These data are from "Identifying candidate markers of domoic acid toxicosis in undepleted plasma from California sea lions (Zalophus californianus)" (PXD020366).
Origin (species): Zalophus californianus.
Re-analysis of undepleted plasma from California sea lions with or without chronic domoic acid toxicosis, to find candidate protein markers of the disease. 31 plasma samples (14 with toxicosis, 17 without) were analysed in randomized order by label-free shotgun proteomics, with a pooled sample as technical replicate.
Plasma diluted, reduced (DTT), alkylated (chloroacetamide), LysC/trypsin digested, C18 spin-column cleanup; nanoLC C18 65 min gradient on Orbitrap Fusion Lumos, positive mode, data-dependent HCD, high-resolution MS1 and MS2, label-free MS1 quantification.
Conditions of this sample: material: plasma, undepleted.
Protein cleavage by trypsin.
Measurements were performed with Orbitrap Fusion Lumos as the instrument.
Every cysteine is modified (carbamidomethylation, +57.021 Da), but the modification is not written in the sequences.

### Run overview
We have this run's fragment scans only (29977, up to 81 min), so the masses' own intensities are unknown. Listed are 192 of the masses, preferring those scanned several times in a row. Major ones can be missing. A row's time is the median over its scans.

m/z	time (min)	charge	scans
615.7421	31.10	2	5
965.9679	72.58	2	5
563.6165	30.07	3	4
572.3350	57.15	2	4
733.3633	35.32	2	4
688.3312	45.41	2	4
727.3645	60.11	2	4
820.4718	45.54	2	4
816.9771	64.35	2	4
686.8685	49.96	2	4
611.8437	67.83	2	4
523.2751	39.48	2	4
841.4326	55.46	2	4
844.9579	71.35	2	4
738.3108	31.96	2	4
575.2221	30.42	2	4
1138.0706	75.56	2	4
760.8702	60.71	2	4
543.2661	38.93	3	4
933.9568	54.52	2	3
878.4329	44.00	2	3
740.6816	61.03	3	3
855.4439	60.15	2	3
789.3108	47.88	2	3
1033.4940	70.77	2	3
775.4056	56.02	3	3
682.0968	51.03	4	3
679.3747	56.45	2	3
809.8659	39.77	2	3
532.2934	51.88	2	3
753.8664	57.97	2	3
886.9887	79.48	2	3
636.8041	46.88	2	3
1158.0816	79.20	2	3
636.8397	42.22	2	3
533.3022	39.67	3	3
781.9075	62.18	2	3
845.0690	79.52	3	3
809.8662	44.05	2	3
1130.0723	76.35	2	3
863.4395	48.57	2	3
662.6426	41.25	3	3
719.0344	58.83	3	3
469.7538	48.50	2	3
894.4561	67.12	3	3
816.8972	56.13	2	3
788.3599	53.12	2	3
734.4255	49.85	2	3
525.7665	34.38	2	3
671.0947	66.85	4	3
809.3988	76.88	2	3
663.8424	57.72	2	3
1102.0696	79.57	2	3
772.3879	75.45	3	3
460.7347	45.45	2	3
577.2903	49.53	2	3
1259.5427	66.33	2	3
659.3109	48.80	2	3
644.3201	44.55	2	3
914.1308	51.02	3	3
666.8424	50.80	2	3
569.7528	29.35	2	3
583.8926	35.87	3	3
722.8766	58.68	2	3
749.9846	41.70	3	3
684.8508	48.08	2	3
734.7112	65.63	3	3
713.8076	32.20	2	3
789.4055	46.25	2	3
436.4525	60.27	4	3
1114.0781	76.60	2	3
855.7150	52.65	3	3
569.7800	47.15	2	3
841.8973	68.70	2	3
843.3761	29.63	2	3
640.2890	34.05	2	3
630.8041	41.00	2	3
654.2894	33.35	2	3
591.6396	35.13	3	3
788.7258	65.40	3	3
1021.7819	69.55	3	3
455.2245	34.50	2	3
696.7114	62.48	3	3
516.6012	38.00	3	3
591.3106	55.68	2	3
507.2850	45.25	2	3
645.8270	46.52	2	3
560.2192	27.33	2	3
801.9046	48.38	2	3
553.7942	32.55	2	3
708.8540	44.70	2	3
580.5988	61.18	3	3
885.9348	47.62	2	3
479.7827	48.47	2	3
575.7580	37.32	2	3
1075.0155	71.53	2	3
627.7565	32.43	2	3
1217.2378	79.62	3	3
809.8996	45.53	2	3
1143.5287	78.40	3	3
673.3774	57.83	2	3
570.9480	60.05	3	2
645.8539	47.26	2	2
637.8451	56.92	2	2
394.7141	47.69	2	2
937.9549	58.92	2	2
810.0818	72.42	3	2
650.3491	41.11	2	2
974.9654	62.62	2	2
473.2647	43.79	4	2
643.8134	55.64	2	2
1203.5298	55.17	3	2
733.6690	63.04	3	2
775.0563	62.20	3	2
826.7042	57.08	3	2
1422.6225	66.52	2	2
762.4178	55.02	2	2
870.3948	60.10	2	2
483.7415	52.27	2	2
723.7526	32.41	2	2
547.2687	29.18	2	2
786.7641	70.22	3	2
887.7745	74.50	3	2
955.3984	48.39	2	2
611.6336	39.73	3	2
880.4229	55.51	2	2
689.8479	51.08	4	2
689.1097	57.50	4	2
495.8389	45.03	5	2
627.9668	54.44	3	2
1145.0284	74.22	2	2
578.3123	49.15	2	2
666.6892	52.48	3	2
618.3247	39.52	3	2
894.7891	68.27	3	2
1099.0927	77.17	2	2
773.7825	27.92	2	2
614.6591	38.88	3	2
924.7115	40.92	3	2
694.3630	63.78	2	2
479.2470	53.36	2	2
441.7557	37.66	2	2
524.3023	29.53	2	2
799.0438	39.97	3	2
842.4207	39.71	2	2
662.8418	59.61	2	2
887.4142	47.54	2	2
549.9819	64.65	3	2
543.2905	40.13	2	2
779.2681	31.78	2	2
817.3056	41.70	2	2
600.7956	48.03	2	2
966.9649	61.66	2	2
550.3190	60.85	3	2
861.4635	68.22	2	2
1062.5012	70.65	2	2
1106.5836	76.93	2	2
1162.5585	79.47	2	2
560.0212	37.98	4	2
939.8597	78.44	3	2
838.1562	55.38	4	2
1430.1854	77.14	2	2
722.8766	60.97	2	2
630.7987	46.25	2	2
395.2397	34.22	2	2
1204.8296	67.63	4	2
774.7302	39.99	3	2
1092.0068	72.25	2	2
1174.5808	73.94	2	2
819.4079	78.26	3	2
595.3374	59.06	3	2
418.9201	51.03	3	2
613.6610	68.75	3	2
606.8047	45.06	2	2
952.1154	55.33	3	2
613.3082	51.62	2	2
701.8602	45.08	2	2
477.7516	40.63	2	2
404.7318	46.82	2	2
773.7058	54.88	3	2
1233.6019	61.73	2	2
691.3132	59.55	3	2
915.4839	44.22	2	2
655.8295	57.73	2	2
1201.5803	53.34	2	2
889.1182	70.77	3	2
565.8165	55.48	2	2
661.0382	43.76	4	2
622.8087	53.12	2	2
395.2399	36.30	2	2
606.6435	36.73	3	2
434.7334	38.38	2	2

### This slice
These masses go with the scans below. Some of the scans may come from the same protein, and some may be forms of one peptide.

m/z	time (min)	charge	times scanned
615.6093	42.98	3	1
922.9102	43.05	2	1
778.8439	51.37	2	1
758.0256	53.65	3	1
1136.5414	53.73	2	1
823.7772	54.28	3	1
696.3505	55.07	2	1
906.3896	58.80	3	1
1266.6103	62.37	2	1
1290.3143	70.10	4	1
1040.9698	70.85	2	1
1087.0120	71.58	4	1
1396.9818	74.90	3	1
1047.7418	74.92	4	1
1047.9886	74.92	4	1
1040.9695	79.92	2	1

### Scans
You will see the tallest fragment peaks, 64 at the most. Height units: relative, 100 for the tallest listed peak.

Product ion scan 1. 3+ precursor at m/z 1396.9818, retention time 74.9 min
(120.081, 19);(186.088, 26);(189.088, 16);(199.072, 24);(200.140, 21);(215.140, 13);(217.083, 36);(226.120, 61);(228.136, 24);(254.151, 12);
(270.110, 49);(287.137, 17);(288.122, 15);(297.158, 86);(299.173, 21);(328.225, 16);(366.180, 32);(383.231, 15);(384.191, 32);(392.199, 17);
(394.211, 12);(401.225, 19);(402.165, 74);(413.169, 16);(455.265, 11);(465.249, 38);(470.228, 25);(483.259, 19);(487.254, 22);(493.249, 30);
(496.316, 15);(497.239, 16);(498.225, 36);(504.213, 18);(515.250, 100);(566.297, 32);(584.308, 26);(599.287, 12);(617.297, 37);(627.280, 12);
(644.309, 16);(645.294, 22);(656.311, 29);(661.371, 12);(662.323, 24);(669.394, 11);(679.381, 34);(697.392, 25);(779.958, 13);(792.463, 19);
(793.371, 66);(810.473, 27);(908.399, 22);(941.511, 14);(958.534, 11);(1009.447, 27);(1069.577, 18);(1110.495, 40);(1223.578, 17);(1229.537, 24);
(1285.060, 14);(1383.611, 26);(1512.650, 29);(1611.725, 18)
Annotated peaks: 392.20 -> y4, 493.25 -> y5 +T, 656.31 -> y6 +Y, 793.37 -> y7 +H, 908.40 -> y8 +D, 1009.45 -> y9 +T, 1110.50 -> y10 +T, 1223.58 -> y11 +L, 1383.61 -> y12 +C, 1512.65 -> y13 +E, 1611.73 -> y14 +V, 1229.54 -> y22++, 217.08 -> b2 +DT, 288.12 -> b3 +A, 402.17 -> b4 +N, 515.25 -> b5 +L, 662.32 -> b6 +F, 1285.06 -> y23-NH3++, 199.07 -> b2-H2O, 270.11 -> b3-H2O, 497.24 -> b5-H2O, 498.23 -> b5-NH3, 644.31 -> b6-H2O, 645.29 -> b6-NH3, 189.09 -> a2, 487.25 -> a5, 186.09 -> int AN, 200.14 -> int NL-CO, 215.14 -> int TL, 226.12 -> int PQ, 228.14 -> int NL, 287.14 -> int TAN, 297.16 -> int PQA, 299.17 -> int ANL, 328.23 -> int TLL, 384.19 -> int PQAS, 413.17 -> int PDAE, 483.26 -> int PQASV, 504.21 -> int ECLT, 584.31 -> int PQASVT, 120.08 -> Imm-F
Ranking: {"DTANLFPQASVTLLMQPDAEGTFEVECLTTDHYTGGMK isolated at M+1": "very likely, 90%"}
Protein: Ceruloplasmin (LOC113918504, A0A6J2CG19)

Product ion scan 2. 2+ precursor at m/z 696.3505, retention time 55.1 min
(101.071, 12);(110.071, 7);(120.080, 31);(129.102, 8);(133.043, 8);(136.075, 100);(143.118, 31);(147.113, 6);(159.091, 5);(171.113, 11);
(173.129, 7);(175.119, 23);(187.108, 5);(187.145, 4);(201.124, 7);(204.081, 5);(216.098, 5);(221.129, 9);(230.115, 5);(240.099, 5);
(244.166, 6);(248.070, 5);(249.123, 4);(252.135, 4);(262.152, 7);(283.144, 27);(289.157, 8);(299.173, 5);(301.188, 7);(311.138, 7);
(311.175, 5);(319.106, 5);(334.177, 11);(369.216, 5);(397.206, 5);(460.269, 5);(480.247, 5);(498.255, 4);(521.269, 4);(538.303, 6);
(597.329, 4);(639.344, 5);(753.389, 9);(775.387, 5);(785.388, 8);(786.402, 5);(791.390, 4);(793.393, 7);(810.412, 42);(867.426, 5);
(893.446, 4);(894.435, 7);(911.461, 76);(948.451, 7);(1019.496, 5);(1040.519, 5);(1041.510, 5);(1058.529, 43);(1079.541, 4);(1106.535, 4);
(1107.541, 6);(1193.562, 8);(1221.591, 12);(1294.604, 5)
Annotated peaks: 175.12 -> y1 +R, 262.15 -> y2 +S, 538.30 -> y4 +YL, 639.34 -> y5 +T, 753.39 -> y6 +N, 810.41 -> y7 +G, 911.46 -> y8 +T, 1058.53 -> y9 +F, 1221.59 -> y10 +Y, 171.11 -> b2 +GI, 334.18 -> b3 +Y, 521.27 -> y4-NH3, 793.39 -> y7-NH3, 893.45 -> y8-H2O, 894.44 -> y8-NH3, 1040.52 -> y9-H2O, 1041.51 -> y9-NH3, 143.12 -> a2, 173.13 -> int LS-CO, 201.12 -> int LS, 216.10 -> int NT, 221.13 -> int FT-CO, 249.12 -> int FT, 283.14 -> int YF-CO, 311.14 -> int YF, 120.08 -> Imm-F, 136.08 -> Imm-Y
Ranking: {"GIYFTGNTYLSR": "near certain, 99%"}
Protein: Ceruloplasmin (LOC113918504, A0A6J2CG19)

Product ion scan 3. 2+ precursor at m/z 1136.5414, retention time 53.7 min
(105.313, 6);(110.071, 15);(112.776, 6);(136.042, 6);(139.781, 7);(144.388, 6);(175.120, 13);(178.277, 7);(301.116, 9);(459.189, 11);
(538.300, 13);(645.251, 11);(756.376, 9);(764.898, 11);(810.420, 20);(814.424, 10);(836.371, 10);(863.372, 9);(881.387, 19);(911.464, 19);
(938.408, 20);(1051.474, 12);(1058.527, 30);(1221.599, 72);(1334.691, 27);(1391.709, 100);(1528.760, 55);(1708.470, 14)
Compared with scan 2, the neutral mass is about 880.38 Da heavier. The peaks in common include that scan's y1, y4, y7, y8, y9 and y10. Moved by the same mass: scan 2's b2 to 1051.47 (b11 here).
Annotated peaks: 175.12 -> y1 +R, 538.30 -> y4 +YLS, 810.42 -> y7 +GNT, 911.46 -> y8 +T, 1058.53 -> y9 +F, 1221.60 -> y10 +Y, 1334.69 -> y11 +I, 1391.71 -> y12 +G, 1528.76 -> y13 +H, 764.90 -> y13++, 814.42 -> y14++ +V, 459.19 -> b5, 645.25 -> b7 +AD, 881.39 -> b9 +VH, 938.41 -> b10 +G, 1051.47 -> b11 +I, 756.38 -> y13-NH3++, 863.37 -> b9-H2O, 301.12 -> int GNE, 110.07 -> Imm-H
Ranking: {"SAGNEADVHGIYFTGNTYLSR": "very likely, 90%"}
Protein: Ceruloplasmin (LOC113918504, A0A6J2CG19)

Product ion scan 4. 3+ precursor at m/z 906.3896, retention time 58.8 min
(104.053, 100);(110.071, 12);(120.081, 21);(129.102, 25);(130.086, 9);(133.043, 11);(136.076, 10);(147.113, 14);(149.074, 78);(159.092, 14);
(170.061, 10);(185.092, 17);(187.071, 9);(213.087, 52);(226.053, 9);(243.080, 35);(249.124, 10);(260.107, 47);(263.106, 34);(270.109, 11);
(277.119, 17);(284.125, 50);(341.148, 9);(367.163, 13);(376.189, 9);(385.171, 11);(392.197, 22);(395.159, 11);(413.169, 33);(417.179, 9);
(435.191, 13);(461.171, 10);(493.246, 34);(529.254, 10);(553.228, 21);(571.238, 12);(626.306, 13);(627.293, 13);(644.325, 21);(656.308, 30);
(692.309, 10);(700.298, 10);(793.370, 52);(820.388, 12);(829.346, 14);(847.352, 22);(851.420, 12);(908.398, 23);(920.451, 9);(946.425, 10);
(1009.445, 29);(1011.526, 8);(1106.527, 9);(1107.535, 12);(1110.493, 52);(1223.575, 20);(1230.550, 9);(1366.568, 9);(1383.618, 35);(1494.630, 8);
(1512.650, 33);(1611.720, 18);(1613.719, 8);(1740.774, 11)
Annotated peaks: 147.11 -> y1 +K, 392.20 -> y4 +GGM, 493.25 -> y5 +T, 656.31 -> y6 +Y, 793.37 -> y7 +H, 908.40 -> y8 +D, 1009.45 -> y9 +T, 1110.49 -> y10 +T, 1223.58 -> y11 +L, 1383.62 -> y12 +C, 692.31 -> y12++, 1512.65 -> y13 +E, 1611.72 -> y14 +V, 1740.77 -> y15 +E, 260.11 -> b2 +MQ, 129.10 -> y1-H2O, 130.09 -> y1-NH3, 1494.63 -> y13-H2O, 243.08 -> b2-NH3, 185.09 -> int PD-CO, 187.07 -> int DA, 213.09 -> int PD, 249.12 -> int TF, 277.12 -> int FE, 284.13 -> int PDA, 341.15 -> int QPD, 376.19 -> int FEV, 413.17 -> int PDAE, 435.19 -> int EGTF, 571.24 -> int PDAEGT, 104.05 -> Imm-M, 110.07 -> Imm-H, 120.08 -> Imm-F, 133.04 -> Imm-C(cam), 136.08 -> Imm-Y
Ranking: {"MQPDAEGTFEVECLTTDHYTGGMK": "near certain, 99%"}
Protein: Ceruloplasmin (LOC113918504, A0A6J2CG19)

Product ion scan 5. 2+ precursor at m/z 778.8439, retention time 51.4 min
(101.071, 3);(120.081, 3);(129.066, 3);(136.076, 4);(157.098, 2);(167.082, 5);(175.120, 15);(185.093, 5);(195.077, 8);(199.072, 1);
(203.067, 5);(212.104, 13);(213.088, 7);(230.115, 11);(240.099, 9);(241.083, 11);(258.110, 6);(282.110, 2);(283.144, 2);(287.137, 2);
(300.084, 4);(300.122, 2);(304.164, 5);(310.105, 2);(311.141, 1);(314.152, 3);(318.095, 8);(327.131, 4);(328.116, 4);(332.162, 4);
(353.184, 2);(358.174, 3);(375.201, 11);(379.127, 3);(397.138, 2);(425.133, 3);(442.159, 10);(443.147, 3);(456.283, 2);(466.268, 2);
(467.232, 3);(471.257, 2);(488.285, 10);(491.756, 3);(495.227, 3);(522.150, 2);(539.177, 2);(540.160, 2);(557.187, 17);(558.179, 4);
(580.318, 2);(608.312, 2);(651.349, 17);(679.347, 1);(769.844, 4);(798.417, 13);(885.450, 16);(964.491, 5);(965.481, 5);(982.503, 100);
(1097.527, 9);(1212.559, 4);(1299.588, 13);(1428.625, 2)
Annotated peaks: 175.12 -> y1 +R, 304.16 -> y2 +E, 375.20 -> y3 +A, 488.29 -> y4 +L, 651.35 -> y5 +Y, 798.42 -> y6 +F, 885.45 -> y7 +S, 982.50 -> y8 +P, 491.76 -> y8++, 1097.53 -> y9 +D, 1212.56 -> y10 +D, 1299.59 -> y11 +S, 1428.63 -> y12 +E, 258.11 -> b2 +QE, 287.14 -> y2-NH3, 358.17 -> y3-NH3, 471.26 -> y4-NH3, 964.49 -> y8-H2O, 965.48 -> y8-NH3, 240.10 -> b2-H2O, 241.08 -> b2-NH3, 327.13 -> b3-H2O, 328.12 -> b3-NH3, 442.16 -> b4-H2O, 443.15 -> b4-NH3, 557.19 -> b5-H2O, 101.07 -> a1, 230.12 -> a2, 769.84 -> precursor-H2O++, 157.10 -> int PS-CO, 167.08 -> int PS-H2O, 185.09 -> int PS, 203.07 -> int SD, 213.09 -> int DP, 282.11 -> int DPS-H2O, 283.14 -> int FY-CO, 300.08 -> int SDD-H2O, 300.12 -> int DPS, 311.14 -> int FY, 314.15 -> int PSF-H2O, 318.10 -> int SDD, 332.16 -> int PSF, 495.23 -> int PSFY, 608.31 -> int PSFYL, 679.35 -> int PSFYLA, 120.08 -> Imm-F, 136.08 -> Imm-Y
Ranking: {"QESDDPSFYLAER": "near certain, 99%"}
Protein: Ceruloplasmin (LOC113918504, A0A6J2CG19)

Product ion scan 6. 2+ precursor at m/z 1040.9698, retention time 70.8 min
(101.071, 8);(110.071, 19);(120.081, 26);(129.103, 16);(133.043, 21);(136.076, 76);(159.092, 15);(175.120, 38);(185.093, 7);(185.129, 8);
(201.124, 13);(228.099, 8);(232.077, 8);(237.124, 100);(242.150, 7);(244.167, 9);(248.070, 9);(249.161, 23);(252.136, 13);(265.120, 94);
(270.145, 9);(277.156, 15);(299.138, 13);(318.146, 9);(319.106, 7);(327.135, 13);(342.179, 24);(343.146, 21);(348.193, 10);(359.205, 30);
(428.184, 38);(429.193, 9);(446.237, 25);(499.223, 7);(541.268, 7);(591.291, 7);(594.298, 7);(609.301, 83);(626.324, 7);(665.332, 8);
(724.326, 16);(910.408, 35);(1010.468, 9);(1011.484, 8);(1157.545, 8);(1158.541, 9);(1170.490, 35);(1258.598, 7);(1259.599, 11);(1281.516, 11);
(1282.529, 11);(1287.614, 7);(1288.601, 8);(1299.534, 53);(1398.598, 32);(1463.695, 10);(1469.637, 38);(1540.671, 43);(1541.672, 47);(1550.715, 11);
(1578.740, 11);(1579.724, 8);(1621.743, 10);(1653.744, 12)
Annotated peaks: 175.12 -> y1 +R, 359.21 -> y3 +PS, 446.24 -> y4 +S, 609.30 -> y5 +Y, 724.33 -> y6 +D, 910.41 -> y7 +W, 1170.49 -> y9 +ME, 1299.53 -> y10 +E, 1398.60 -> y11 +V, 1469.64 -> y12 +A, 1540.67 -> y13 +A, 1653.74 -> y14 +I, 265.12 -> b2 +TY, 428.18 -> b3 +Y, 541.27 -> b4 +I, 342.18 -> y3-NH3, 591.29 -> y5-H2O, 1281.52 -> y10-H2O, 594.30 -> b5-H2O, 665.33 -> b6-H2O, 237.12 -> a2, 185.09 -> int SP, 185.13 -> int IA, 242.15 -> int AAV, 249.16 -> int YI-CO, 277.16 -> int YI, 299.14 -> int YY-CO, 327.14 -> int YY, 348.19 -> int YIA, 136.08 -> Imm-Y, 159.09 -> Imm-W, 1282.53 -> y10-H2O isotope, 1541.67 -> y13 isotope
Ranking: {"TYYIAAVEMEWDYSPSR": "near certain, 99%"}
Protein: Ceruloplasmin (LOC113918504, A0A6J2CG19)

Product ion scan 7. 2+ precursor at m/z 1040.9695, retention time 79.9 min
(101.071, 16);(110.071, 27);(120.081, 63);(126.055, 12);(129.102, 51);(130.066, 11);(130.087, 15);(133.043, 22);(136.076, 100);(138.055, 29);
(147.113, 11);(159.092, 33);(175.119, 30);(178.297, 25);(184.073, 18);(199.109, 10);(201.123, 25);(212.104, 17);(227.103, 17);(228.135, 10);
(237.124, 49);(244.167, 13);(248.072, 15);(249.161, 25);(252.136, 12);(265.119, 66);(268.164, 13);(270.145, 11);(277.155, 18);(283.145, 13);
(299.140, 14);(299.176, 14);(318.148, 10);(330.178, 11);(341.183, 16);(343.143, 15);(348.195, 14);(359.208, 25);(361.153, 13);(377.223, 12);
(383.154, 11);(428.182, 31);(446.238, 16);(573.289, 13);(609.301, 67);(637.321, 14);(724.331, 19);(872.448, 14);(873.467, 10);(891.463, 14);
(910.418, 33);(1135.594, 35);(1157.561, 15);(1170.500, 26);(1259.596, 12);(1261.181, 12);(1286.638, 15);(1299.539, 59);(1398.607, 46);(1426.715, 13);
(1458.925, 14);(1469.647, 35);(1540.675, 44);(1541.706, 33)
The same precursor as scan 6, but 9 min later. The peaks in common include that scan's y5, y6, y7, y9, y10, y11, y12 and y13.
Annotated peaks: 175.12 -> y1 +R, 359.21 -> y3 +PS, 446.24 -> y4 +S, 609.30 -> y5 +Y, 724.33 -> y6 +D, 910.42 -> y7 +W, 1170.50 -> y9 +ME, 1299.54 -> y10 +E, 1398.61 -> y11 +V, 1469.65 -> y12 +A, 1540.68 -> y13 +A, 265.12 -> b2 +TY, 428.18 -> b3 +Y, 237.12 -> a2, 249.16 -> int YI-CO, 277.16 -> int YI, 348.20 -> int YIA, 136.08 -> Imm-Y, 159.09 -> Imm-W
Ranking: {"TYYIAAVEMEWDYSPSR": "near certain, 99%"}
Protein: Ceruloplasmin (LOC113918504, A0A6J2CG19)

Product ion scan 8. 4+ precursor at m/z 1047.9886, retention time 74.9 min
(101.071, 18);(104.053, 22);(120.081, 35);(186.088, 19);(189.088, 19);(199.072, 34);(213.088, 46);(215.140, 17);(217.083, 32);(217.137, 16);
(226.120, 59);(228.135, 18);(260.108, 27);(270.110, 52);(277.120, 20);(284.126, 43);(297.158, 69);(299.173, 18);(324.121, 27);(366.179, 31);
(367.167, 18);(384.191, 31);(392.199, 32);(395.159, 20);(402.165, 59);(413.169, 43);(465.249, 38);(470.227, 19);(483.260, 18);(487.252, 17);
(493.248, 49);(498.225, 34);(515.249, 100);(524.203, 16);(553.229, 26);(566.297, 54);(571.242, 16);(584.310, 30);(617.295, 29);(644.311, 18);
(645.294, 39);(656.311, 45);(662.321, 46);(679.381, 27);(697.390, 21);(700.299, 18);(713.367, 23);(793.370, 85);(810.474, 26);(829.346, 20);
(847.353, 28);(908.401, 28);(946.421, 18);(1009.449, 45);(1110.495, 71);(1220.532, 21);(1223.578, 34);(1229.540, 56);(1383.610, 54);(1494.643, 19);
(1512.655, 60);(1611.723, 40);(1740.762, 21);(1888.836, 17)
Annotated peaks: 392.20 -> y4, 493.25 -> y5 +T, 656.31 -> y6 +Y, 793.37 -> y7 +H, 908.40 -> y8 +D, 1009.45 -> y9 +T, 1110.50 -> y10 +T, 1223.58 -> y11 +L, 1383.61 -> y12 +C, 1512.66 -> y13 +E, 1611.72 -> y14 +V, 1740.76 -> y15 +E, 1229.54 -> y22++, 217.08 -> b2 +DT, 402.17 -> b4 +AN, 515.25 -> b5 +L, 662.32 -> b6 +F, 1494.64 -> y13-H2O, 1220.53 -> y22-H2O++, 199.07 -> b2-H2O, 270.11 -> b3-H2O, 498.23 -> b5-NH3, 644.31 -> b6-H2O, 645.29 -> b6-NH3, 189.09 -> a2, 487.25 -> a5, 186.09 -> int AN, 213.09 -> int PD, 215.14 -> int TL, 226.12 -> int PQ, 228.14 -> int NL, 260.11 -> int MQ, 277.12 -> int FE, 284.13 -> int PDA, 297.16 -> int PQA, 299.17 -> int ANL, 384.19 -> int PQAS, 413.17 -> int PDAE, 483.26 -> int PQASV, 571.24 -> int PDAEGT, 584.31 -> int PQASVT, 101.07 -> Imm-Q, 104.05 -> Imm-M, 120.08 -> Imm-F
Ranking: {"DTANLFPQASVTLLMQPDAEGTFEVECLTTDHYTGGMK isolated at M+1": "very likely, 90%"}
Protein: Ceruloplasmin (LOC113918504, A0A6J2CG19)

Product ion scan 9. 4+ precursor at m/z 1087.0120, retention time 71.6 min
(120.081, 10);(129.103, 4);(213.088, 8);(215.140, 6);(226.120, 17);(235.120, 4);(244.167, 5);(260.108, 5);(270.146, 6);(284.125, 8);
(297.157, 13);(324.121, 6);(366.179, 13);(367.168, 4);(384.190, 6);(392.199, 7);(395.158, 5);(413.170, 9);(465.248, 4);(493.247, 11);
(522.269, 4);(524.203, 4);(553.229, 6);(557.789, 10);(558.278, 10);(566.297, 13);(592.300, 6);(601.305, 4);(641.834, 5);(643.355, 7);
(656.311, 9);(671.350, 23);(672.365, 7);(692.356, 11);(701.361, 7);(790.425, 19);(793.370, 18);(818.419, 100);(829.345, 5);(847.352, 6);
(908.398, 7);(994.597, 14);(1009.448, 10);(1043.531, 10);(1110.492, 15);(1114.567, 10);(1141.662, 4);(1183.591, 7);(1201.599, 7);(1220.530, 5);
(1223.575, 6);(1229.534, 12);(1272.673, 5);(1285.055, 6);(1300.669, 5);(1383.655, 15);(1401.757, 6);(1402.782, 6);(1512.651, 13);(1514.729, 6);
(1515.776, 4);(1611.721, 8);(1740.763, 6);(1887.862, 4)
Annotated peaks: 392.20 -> y4, 493.25 -> y5 +T, 656.31 -> y6 +Y, 793.37 -> y7 +H, 908.40 -> y8 +D, 1009.45 -> y9 +T, 1110.49 -> y10 +T, 1223.58 -> y11 +L, 1512.65 -> y13 +EC, 1611.72 -> y14 +V, 1740.76 -> y15 +E, 1229.53 -> y22++, 671.35 -> b6, 818.42 -> b7 +F, 1043.53 -> b9 +PQ, 522.27 -> b9++, 1114.57 -> b10 +A, 557.79 -> b10++, 1201.60 -> b11 +S, 601.31 -> b11++, 1300.67 -> b12 +V, 701.36 -> b13++ +T, 129.10 -> y1-H2O, 1220.53 -> y22-H2O++, 1285.06 -> y23-NH3++, 1183.59 -> b11-H2O, 592.30 -> b11-H2O++, 641.83 -> b12-H2O++, 692.36 -> b13-H2O++, 643.36 -> a6, 790.43 -> a7, 1272.67 -> a12, 213.09 -> int PD, 215.14 -> int TL, 226.12 -> int PQ, 260.11 -> int MQ, 284.13 -> int PDA, 297.16 -> int PQA, 384.19 -> int PQAS, 413.17 -> int PDAE, 120.08 -> Imm-F
Ranking: {"RDTANLFPQASVTLLMQPDAEGTFEVECLTTDHYTGGMK isolated at M+1": "near certain, 98%"}
Protein: Ceruloplasmin (LOC113918504, A0A6J2CG19)

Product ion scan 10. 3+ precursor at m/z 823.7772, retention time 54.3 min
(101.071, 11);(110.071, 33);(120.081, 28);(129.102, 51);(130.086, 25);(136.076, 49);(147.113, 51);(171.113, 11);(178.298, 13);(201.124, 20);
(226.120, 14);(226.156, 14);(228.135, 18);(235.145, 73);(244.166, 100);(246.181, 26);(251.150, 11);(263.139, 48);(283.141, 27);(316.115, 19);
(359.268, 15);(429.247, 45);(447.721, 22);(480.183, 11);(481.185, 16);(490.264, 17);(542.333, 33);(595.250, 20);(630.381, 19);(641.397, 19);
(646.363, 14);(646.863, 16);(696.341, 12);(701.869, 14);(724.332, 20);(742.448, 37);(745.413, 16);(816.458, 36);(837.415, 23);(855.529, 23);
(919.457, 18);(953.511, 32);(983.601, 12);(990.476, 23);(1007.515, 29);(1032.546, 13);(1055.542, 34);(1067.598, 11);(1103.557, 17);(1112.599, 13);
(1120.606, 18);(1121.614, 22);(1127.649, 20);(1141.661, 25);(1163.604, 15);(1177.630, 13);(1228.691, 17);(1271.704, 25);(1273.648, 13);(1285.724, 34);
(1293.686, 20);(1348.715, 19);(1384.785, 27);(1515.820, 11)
Annotated peaks: 147.11 -> y1 +K, 246.18 -> y2 +V, 359.27 -> y3 +I, 630.38 -> y6 +VGD, 745.41 -> y7 +D, 816.46 -> y8 +A, 953.51 -> y9 +H, 646.36 -> y12++ +PQL, 1348.72 -> y13 +G, 724.33 -> b6, 837.42 -> b7 +L, 447.72 -> b8++ +G, 1007.52 -> b9 +I, 1120.61 -> b10 +L, 1177.63 -> b11 +G, 701.87 -> b13++ +PQ, 1515.82 -> b14 +L, 1055.54 -> b20++, 129.10 -> y1-H2O, 130.09 -> y1-NH3, 990.48 -> b9-NH3, 1103.56 -> b10-NH3, 283.14 -> int GPQ, 101.07 -> Imm-Q, 110.07 -> Imm-H, 646.86 -> y12++ isotope, 1121.61 -> b10 isotope
Ranking: {"KAEEEHLGILGPQLHADVGDIVK isolated at M+1": "near certain, 99%"}
Protein: Ceruloplasmin (LOC113918504, A0A6J2CG19)

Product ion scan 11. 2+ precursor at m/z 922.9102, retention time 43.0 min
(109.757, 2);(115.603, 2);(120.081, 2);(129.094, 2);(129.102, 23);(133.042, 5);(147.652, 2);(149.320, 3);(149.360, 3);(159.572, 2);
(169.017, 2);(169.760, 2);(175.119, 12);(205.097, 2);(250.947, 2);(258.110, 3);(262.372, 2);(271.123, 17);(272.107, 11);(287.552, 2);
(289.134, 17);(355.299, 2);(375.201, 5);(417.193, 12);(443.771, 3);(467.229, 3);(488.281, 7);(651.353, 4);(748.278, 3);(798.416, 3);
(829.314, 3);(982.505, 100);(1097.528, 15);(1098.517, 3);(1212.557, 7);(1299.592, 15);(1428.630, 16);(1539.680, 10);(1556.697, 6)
Compared with scan 5, this peptide measures about 288.13 Da heavier. The peaks in common include that scan's y4, y5, y6, y8, y9, y10, y11 and y12.
Annotated peaks: 175.12 -> y1 +R, 375.20 -> y3 +AE, 488.28 -> y4 +L, 651.35 -> y5 +Y, 798.42 -> y6 +F, 982.51 -> y8 +PS, 1097.53 -> y9 +D, 1212.56 -> y10 +D, 1299.59 -> y11 +S, 1428.63 -> y12 +E, 1556.70 -> y13 +Q, 289.13 -> b2 +CK, 417.19 -> b3 +Q, 1539.68 -> y13-NH3, 271.12 -> b2-H2O, 272.11 -> b2-NH3, 133.04 -> a1, 258.11 -> int QE, 120.08 -> Imm-F
Ranking: {"CKQESDDPSFYLAER": "near certain, 99%"}
Protein: Ceruloplasmin (LOC113918504, A0A6J2CG19)

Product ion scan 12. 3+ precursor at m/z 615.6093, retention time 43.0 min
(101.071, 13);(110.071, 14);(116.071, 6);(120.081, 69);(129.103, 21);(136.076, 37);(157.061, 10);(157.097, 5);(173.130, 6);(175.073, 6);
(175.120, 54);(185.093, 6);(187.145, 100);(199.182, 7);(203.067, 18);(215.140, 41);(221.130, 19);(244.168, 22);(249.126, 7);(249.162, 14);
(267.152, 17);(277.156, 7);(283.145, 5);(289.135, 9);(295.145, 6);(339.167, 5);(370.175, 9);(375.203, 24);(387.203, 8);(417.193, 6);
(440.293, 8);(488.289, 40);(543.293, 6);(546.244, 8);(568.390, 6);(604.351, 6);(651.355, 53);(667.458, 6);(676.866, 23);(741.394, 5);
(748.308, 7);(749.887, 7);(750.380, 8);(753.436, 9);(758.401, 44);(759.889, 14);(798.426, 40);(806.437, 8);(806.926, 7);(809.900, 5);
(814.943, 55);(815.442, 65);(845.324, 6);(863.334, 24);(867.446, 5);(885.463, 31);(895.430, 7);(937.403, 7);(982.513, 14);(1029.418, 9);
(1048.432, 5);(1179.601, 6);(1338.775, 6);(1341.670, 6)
Same neutral mass as scan 11, in a different charge state and at about the same time. Shared peaks include that scan's b2, b3, y1, y3, y4, y5, y6 and y8.
Annotated peaks: 175.12 -> y1 +R, 375.20 -> y3 +AE, 488.29 -> y4 +L, 651.36 -> y5 +Y, 798.43 -> y6 +F, 885.46 -> y7 +S, 982.51 -> y8 +P, 289.14 -> b2 +CK, 417.19 -> b3 +Q, 546.24 -> b4 +E, 748.31 -> b6 +SD, 863.33 -> b7 +D, 867.45 -> y7-H2O, 845.32 -> b7-H2O, 1029.42 -> b9-H2O, 101.07 -> Imm-Q, 120.08 -> Imm-F, 136.08 -> Imm-Y
Ranking: {"CKQESDDPSFYLAER": "near certain, 99%"}
Protein: Ceruloplasmin (LOC113918504, A0A6J2CG19)

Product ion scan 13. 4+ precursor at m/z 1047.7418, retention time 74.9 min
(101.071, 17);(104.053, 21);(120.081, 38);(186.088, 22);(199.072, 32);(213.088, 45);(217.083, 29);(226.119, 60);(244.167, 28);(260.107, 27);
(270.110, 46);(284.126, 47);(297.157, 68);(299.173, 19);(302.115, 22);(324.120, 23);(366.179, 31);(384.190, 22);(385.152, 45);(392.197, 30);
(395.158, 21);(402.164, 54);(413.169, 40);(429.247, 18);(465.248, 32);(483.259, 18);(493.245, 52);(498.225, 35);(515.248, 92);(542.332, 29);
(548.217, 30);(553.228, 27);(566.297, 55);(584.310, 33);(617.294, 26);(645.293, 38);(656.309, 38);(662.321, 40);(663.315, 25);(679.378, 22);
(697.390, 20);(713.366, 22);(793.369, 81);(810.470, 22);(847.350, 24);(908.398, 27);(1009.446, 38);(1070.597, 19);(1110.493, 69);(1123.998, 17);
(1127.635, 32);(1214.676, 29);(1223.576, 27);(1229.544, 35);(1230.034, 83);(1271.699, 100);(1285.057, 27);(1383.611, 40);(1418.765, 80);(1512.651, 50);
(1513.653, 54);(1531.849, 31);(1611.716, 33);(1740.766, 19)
Against scan 4, the neutral mass is about 1470.79 Da heavier. The peaks in common include that scan's y8, y9, y10, y11, y12, y13, y14 and y15.
Annotated peaks: 392.20 -> y4, 493.25 -> y5 +T, 656.31 -> y6 +Y, 793.37 -> y7 +H, 908.40 -> y8 +D, 1009.45 -> y9 +T, 1110.49 -> y10 +T, 1223.58 -> y11 +L, 1383.61 -> y12 +C, 1512.65 -> y13 +E, 1611.72 -> y14 +V, 1740.77 -> y15 +E, 1229.54 -> y22++, 217.08 -> b2 +DT, 402.16 -> b4 +AN, 515.25 -> b5 +L, 662.32 -> b6 +F, 1285.06 -> y23-NH3++, 199.07 -> b2-H2O, 270.11 -> b3-H2O, 498.23 -> b5-NH3, 645.29 -> b6-NH3, 186.09 -> int AN, 213.09 -> int PD, 226.12 -> int PQ, 260.11 -> int MQ, 284.13 -> int PDA, 297.16 -> int PQA, 299.17 -> int ANL, 384.19 -> int PQAS, 413.17 -> int PDAE, 483.26 -> int PQASV, 584.31 -> int PQASVT, 101.07 -> Imm-Q, 104.05 -> Imm-M, 120.08 -> Imm-F, 1513.65 -> y13 isotope
Ranking: {"DTANLFPQASVTLLMQPDAEGTFEVECLTTDHYTGGMK": "very likely, 90%"}
Protein: Ceruloplasmin (LOC113918504, A0A6J2CG19)

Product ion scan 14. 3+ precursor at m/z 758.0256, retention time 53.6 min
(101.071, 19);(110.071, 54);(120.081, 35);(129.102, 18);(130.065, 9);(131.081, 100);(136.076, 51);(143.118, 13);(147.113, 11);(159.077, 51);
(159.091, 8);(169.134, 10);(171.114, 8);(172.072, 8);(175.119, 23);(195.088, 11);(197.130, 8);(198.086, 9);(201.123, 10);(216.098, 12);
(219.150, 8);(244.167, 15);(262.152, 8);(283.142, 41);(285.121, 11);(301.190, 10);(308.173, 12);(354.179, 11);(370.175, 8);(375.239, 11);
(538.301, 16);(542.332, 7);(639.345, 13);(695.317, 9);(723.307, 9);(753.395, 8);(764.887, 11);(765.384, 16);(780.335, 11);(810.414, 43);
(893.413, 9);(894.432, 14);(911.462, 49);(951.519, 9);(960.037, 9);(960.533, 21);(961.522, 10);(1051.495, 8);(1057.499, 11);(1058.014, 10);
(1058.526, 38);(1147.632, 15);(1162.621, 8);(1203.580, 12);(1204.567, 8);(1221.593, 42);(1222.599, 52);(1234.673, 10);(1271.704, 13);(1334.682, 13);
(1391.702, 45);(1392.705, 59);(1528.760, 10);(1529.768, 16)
The same neutral mass as scan 3, at another charge and at about the same time. Shared peaks include scan 3's y7, y8, y9, y10, y11, y12, y13 and y13++.
Annotated peaks: 175.12 -> y1 +R, 262.15 -> y2 +S, 375.24 -> y3 +L, 538.30 -> y4 +Y, 639.35 -> y5 +T, 753.40 -> y6 +N, 810.41 -> y7 +G, 911.46 -> y8 +T, 1058.53 -> y9 +F, 1221.59 -> y10 +Y, 1334.68 -> y11 +I, 1391.70 -> y12 +G, 1528.76 -> y13 +H, 764.89 -> y13++, 1057.50 -> y19++, 159.08 -> b2 +SA, 216.10 -> b3 +G, 1051.50 -> b11, 894.43 -> y8-NH3, 1203.58 -> y10-H2O, 1204.57 -> y10-NH3, 198.09 -> b3-H2O, 131.08 -> a2, 143.12 -> int GI-CO, 171.11 -> int GI, 172.07 -> int GN, 195.09 -> int HG, 201.12 -> int LS, 308.17 -> int HGI, 110.07 -> Imm-H, 120.08 -> Imm-F, 136.08 -> Imm-Y, 765.38 -> y13++ isotope, 1222.60 -> y10 isotope, 1392.71 -> y12 isotope, 1529.77 -> y13 isotope
Ranking: {"SAGNEADVHGIYFTGNTYLSR": "near certain, 99%"}
Protein: Ceruloplasmin (LOC113918504, A0A6J2CG19)

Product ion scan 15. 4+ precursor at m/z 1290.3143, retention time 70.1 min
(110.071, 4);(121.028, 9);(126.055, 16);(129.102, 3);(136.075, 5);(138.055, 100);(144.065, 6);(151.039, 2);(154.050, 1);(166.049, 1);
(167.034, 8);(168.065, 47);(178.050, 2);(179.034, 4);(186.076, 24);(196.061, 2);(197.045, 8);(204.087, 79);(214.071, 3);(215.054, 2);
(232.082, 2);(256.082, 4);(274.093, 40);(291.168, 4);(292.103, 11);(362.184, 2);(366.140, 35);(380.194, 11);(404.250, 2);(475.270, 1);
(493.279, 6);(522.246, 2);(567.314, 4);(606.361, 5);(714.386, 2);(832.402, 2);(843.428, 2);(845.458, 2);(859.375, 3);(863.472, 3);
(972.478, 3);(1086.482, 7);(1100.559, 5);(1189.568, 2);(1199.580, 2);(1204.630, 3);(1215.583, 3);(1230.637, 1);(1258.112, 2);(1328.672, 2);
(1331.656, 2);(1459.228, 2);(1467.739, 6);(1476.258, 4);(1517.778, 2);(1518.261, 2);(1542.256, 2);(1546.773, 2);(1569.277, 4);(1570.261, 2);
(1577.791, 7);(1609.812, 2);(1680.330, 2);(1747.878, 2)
Annotated peaks: 291.17 -> y3 +GSK, 404.25 -> y4 +I, 567.31 -> y5 +Y, 714.39 -> y6 +F, 843.43 -> y7 +E, 972.48 -> y8 +E, 1100.56 -> y9 +K, 1215.58 -> y10 +D, 1328.67 -> y11 +L, 1546.77 -> y13 +AF, 1747.88 -> y15 +SN, 380.19 -> b3 +ELH, 493.28 -> b4 +L, 606.36 -> b5 +L, 863.47 -> b7 +QE, 1204.63 -> b10 +QNV, 129.10 -> y1-H2O, 362.18 -> b3-H2O, 475.27 -> b4-H2O, 845.46 -> b7-H2O, 138.06 -> HexNAc fragment, 144.07 -> HexNAc fragment, 168.07 -> HexNAc-2H2O, 186.08 -> HexNAc-H2O, 204.09 -> HexNAc, 274.09 -> NeuAc-H2O, 292.10 -> NeuAc, 366.14 -> HexHexNAc, 1476.26 -> Y0++, 1577.79 -> Y1++, 110.07 -> Imm-H, 136.08 -> Imm-Y
Ranking: {"ELHLLQEQN(HexNAc4Hex5NeuAc2)VSNAFLDKEEFYIGSK isolated at M+2": "very likely, 90%"}
Protein: Ceruloplasmin (LOC113918504, A0A6J2CG19)

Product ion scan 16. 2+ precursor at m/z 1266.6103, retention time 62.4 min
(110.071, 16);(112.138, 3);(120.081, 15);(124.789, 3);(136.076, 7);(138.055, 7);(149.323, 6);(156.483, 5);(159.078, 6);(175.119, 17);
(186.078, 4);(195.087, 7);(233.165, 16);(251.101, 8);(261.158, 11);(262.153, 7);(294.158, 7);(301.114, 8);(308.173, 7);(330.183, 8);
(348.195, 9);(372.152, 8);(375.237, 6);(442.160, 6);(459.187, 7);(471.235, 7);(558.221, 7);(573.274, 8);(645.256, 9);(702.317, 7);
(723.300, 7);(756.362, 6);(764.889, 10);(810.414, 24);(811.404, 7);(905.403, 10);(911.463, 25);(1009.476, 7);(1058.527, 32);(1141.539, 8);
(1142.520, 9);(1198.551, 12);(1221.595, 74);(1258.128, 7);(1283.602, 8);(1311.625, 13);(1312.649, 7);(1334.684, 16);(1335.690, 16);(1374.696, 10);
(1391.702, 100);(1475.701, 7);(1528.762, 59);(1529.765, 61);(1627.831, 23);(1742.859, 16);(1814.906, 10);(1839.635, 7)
Compared with scan 3, the neutral mass is about 260.14 Da heavier. The peaks in common include scan 3's y7, y8, y9, y10, y11, y12, y13 and y13++. Shifted by that mass: scan 3's b7 to 905.40 (b9 here), b9 to 1141.54 (b11 here), b10 to 1198.55 (b12 here), b11 to 1311.63 (b13 here).
Annotated peaks: 175.12 -> y1 +R, 262.15 -> y2 +S, 375.24 -> y3 +L, 810.41 -> y7, 911.46 -> y8 +T, 1058.53 -> y9 +F, 1221.60 -> y10 +Y, 1334.68 -> y11 +I, 1391.70 -> y12 +G, 1528.76 -> y13 +H, 764.89 -> y13++, 1627.83 -> y14 +V, 1742.86 -> y15 +D, 261.16 -> b2 +LF, 348.20 -> b3 +S, 905.40 -> b9, 1141.54 -> b11 +VH, 1198.55 -> b12 +G, 1311.63 -> b13 +I, 1374.70 -> y12-NH3, 756.36 -> y13-NH3++, 330.18 -> b3-H2O, 573.27 -> b6-NH3, 702.32 -> b7-NH3, 233.17 -> a2, 159.08 -> int SA, 195.09 -> int HG, 294.16 -> int VHG, 301.11 -> int GNE, 308.17 -> int HGI, 372.15 -> int AGNE, 471.24 -> int HGIY, 110.07 -> Imm-H, 120.08 -> Imm-F, 136.08 -> Imm-Y, 1335.69 -> y11 isotope, 1529.77 -> y13 isotope
Ranking: {"LFSAGNEADVHGIYFTGNTYLSR": "near certain, 99%"}
Protein: Ceruloplasmin (LOC113918504, A0A6J2CG19)

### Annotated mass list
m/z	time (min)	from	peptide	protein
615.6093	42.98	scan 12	CKQESDDPSFYLAER	Ceruloplasmin (A0A6J2CG19)
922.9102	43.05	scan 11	CKQESDDPSFYLAER	Ceruloplasmin (A0A6J2CG19)
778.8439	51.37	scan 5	QESDDPSFYLAER	Ceruloplasmin (A0A6J2CG19)
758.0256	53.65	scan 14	SAGNEADVHGIYFTGNTYLSR	Ceruloplasmin (A0A6J2CG19)
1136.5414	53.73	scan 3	SAGNEADVHGIYFTGNTYLSR	Ceruloplasmin (A0A6J2CG19)
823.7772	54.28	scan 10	KAEEEHLGILGPQLHADVGDIVK isolated at M+1	Ceruloplasmin (A0A6J2CG19)
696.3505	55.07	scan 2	GIYFTGNTYLSR	Ceruloplasmin (A0A6J2CG19)
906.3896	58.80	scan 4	MQPDAEGTFEVECLTTDHYTGGMK	Ceruloplasmin (A0A6J2CG19)
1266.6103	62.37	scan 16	LFSAGNEADVHGIYFTGNTYLSR	Ceruloplasmin (A0A6J2CG19)
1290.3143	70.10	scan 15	ELHLLQEQN(HexNAc4Hex5NeuAc2)VSNAFLDKEEFYIGSK isolated at M+2	Ceruloplasmin (A0A6J2CG19)
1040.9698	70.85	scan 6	TYYIAAVEMEWDYSPSR	Ceruloplasmin (A0A6J2CG19)
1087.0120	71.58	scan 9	RDTANLFPQASVTLLMQPDAEGTFEVECLTTDHYTGGMK isolated at M+1	Ceruloplasmin (A0A6J2CG19)
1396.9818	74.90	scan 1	DTANLFPQASVTLLMQPDAEGTFEVECLTTDHYTGGMK isolated at M+1	Ceruloplasmin (A0A6J2CG19)
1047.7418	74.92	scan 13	DTANLFPQASVTLLMQPDAEGTFEVECLTTDHYTGGMK	Ceruloplasmin (A0A6J2CG19)
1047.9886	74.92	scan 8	DTANLFPQASVTLLMQPDAEGTFEVECLTTDHYTGGMK isolated at M+1	Ceruloplasmin (A0A6J2CG19)
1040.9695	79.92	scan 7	TYYIAAVEMEWDYSPSR	Ceruloplasmin (A0A6J2CG19)

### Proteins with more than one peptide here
- Scans 1, 2, 3, 4, 5, 6, 7, 8, 9, 10, 11, 12, 13, 14, 15 and 16: 11 peptides of Ceruloplasmin (LOC113918504, A0A6J2CG19). These scans cover residues 646-668, 672-710, 718-749, 754-778 and 799-821 of its 1065 residues.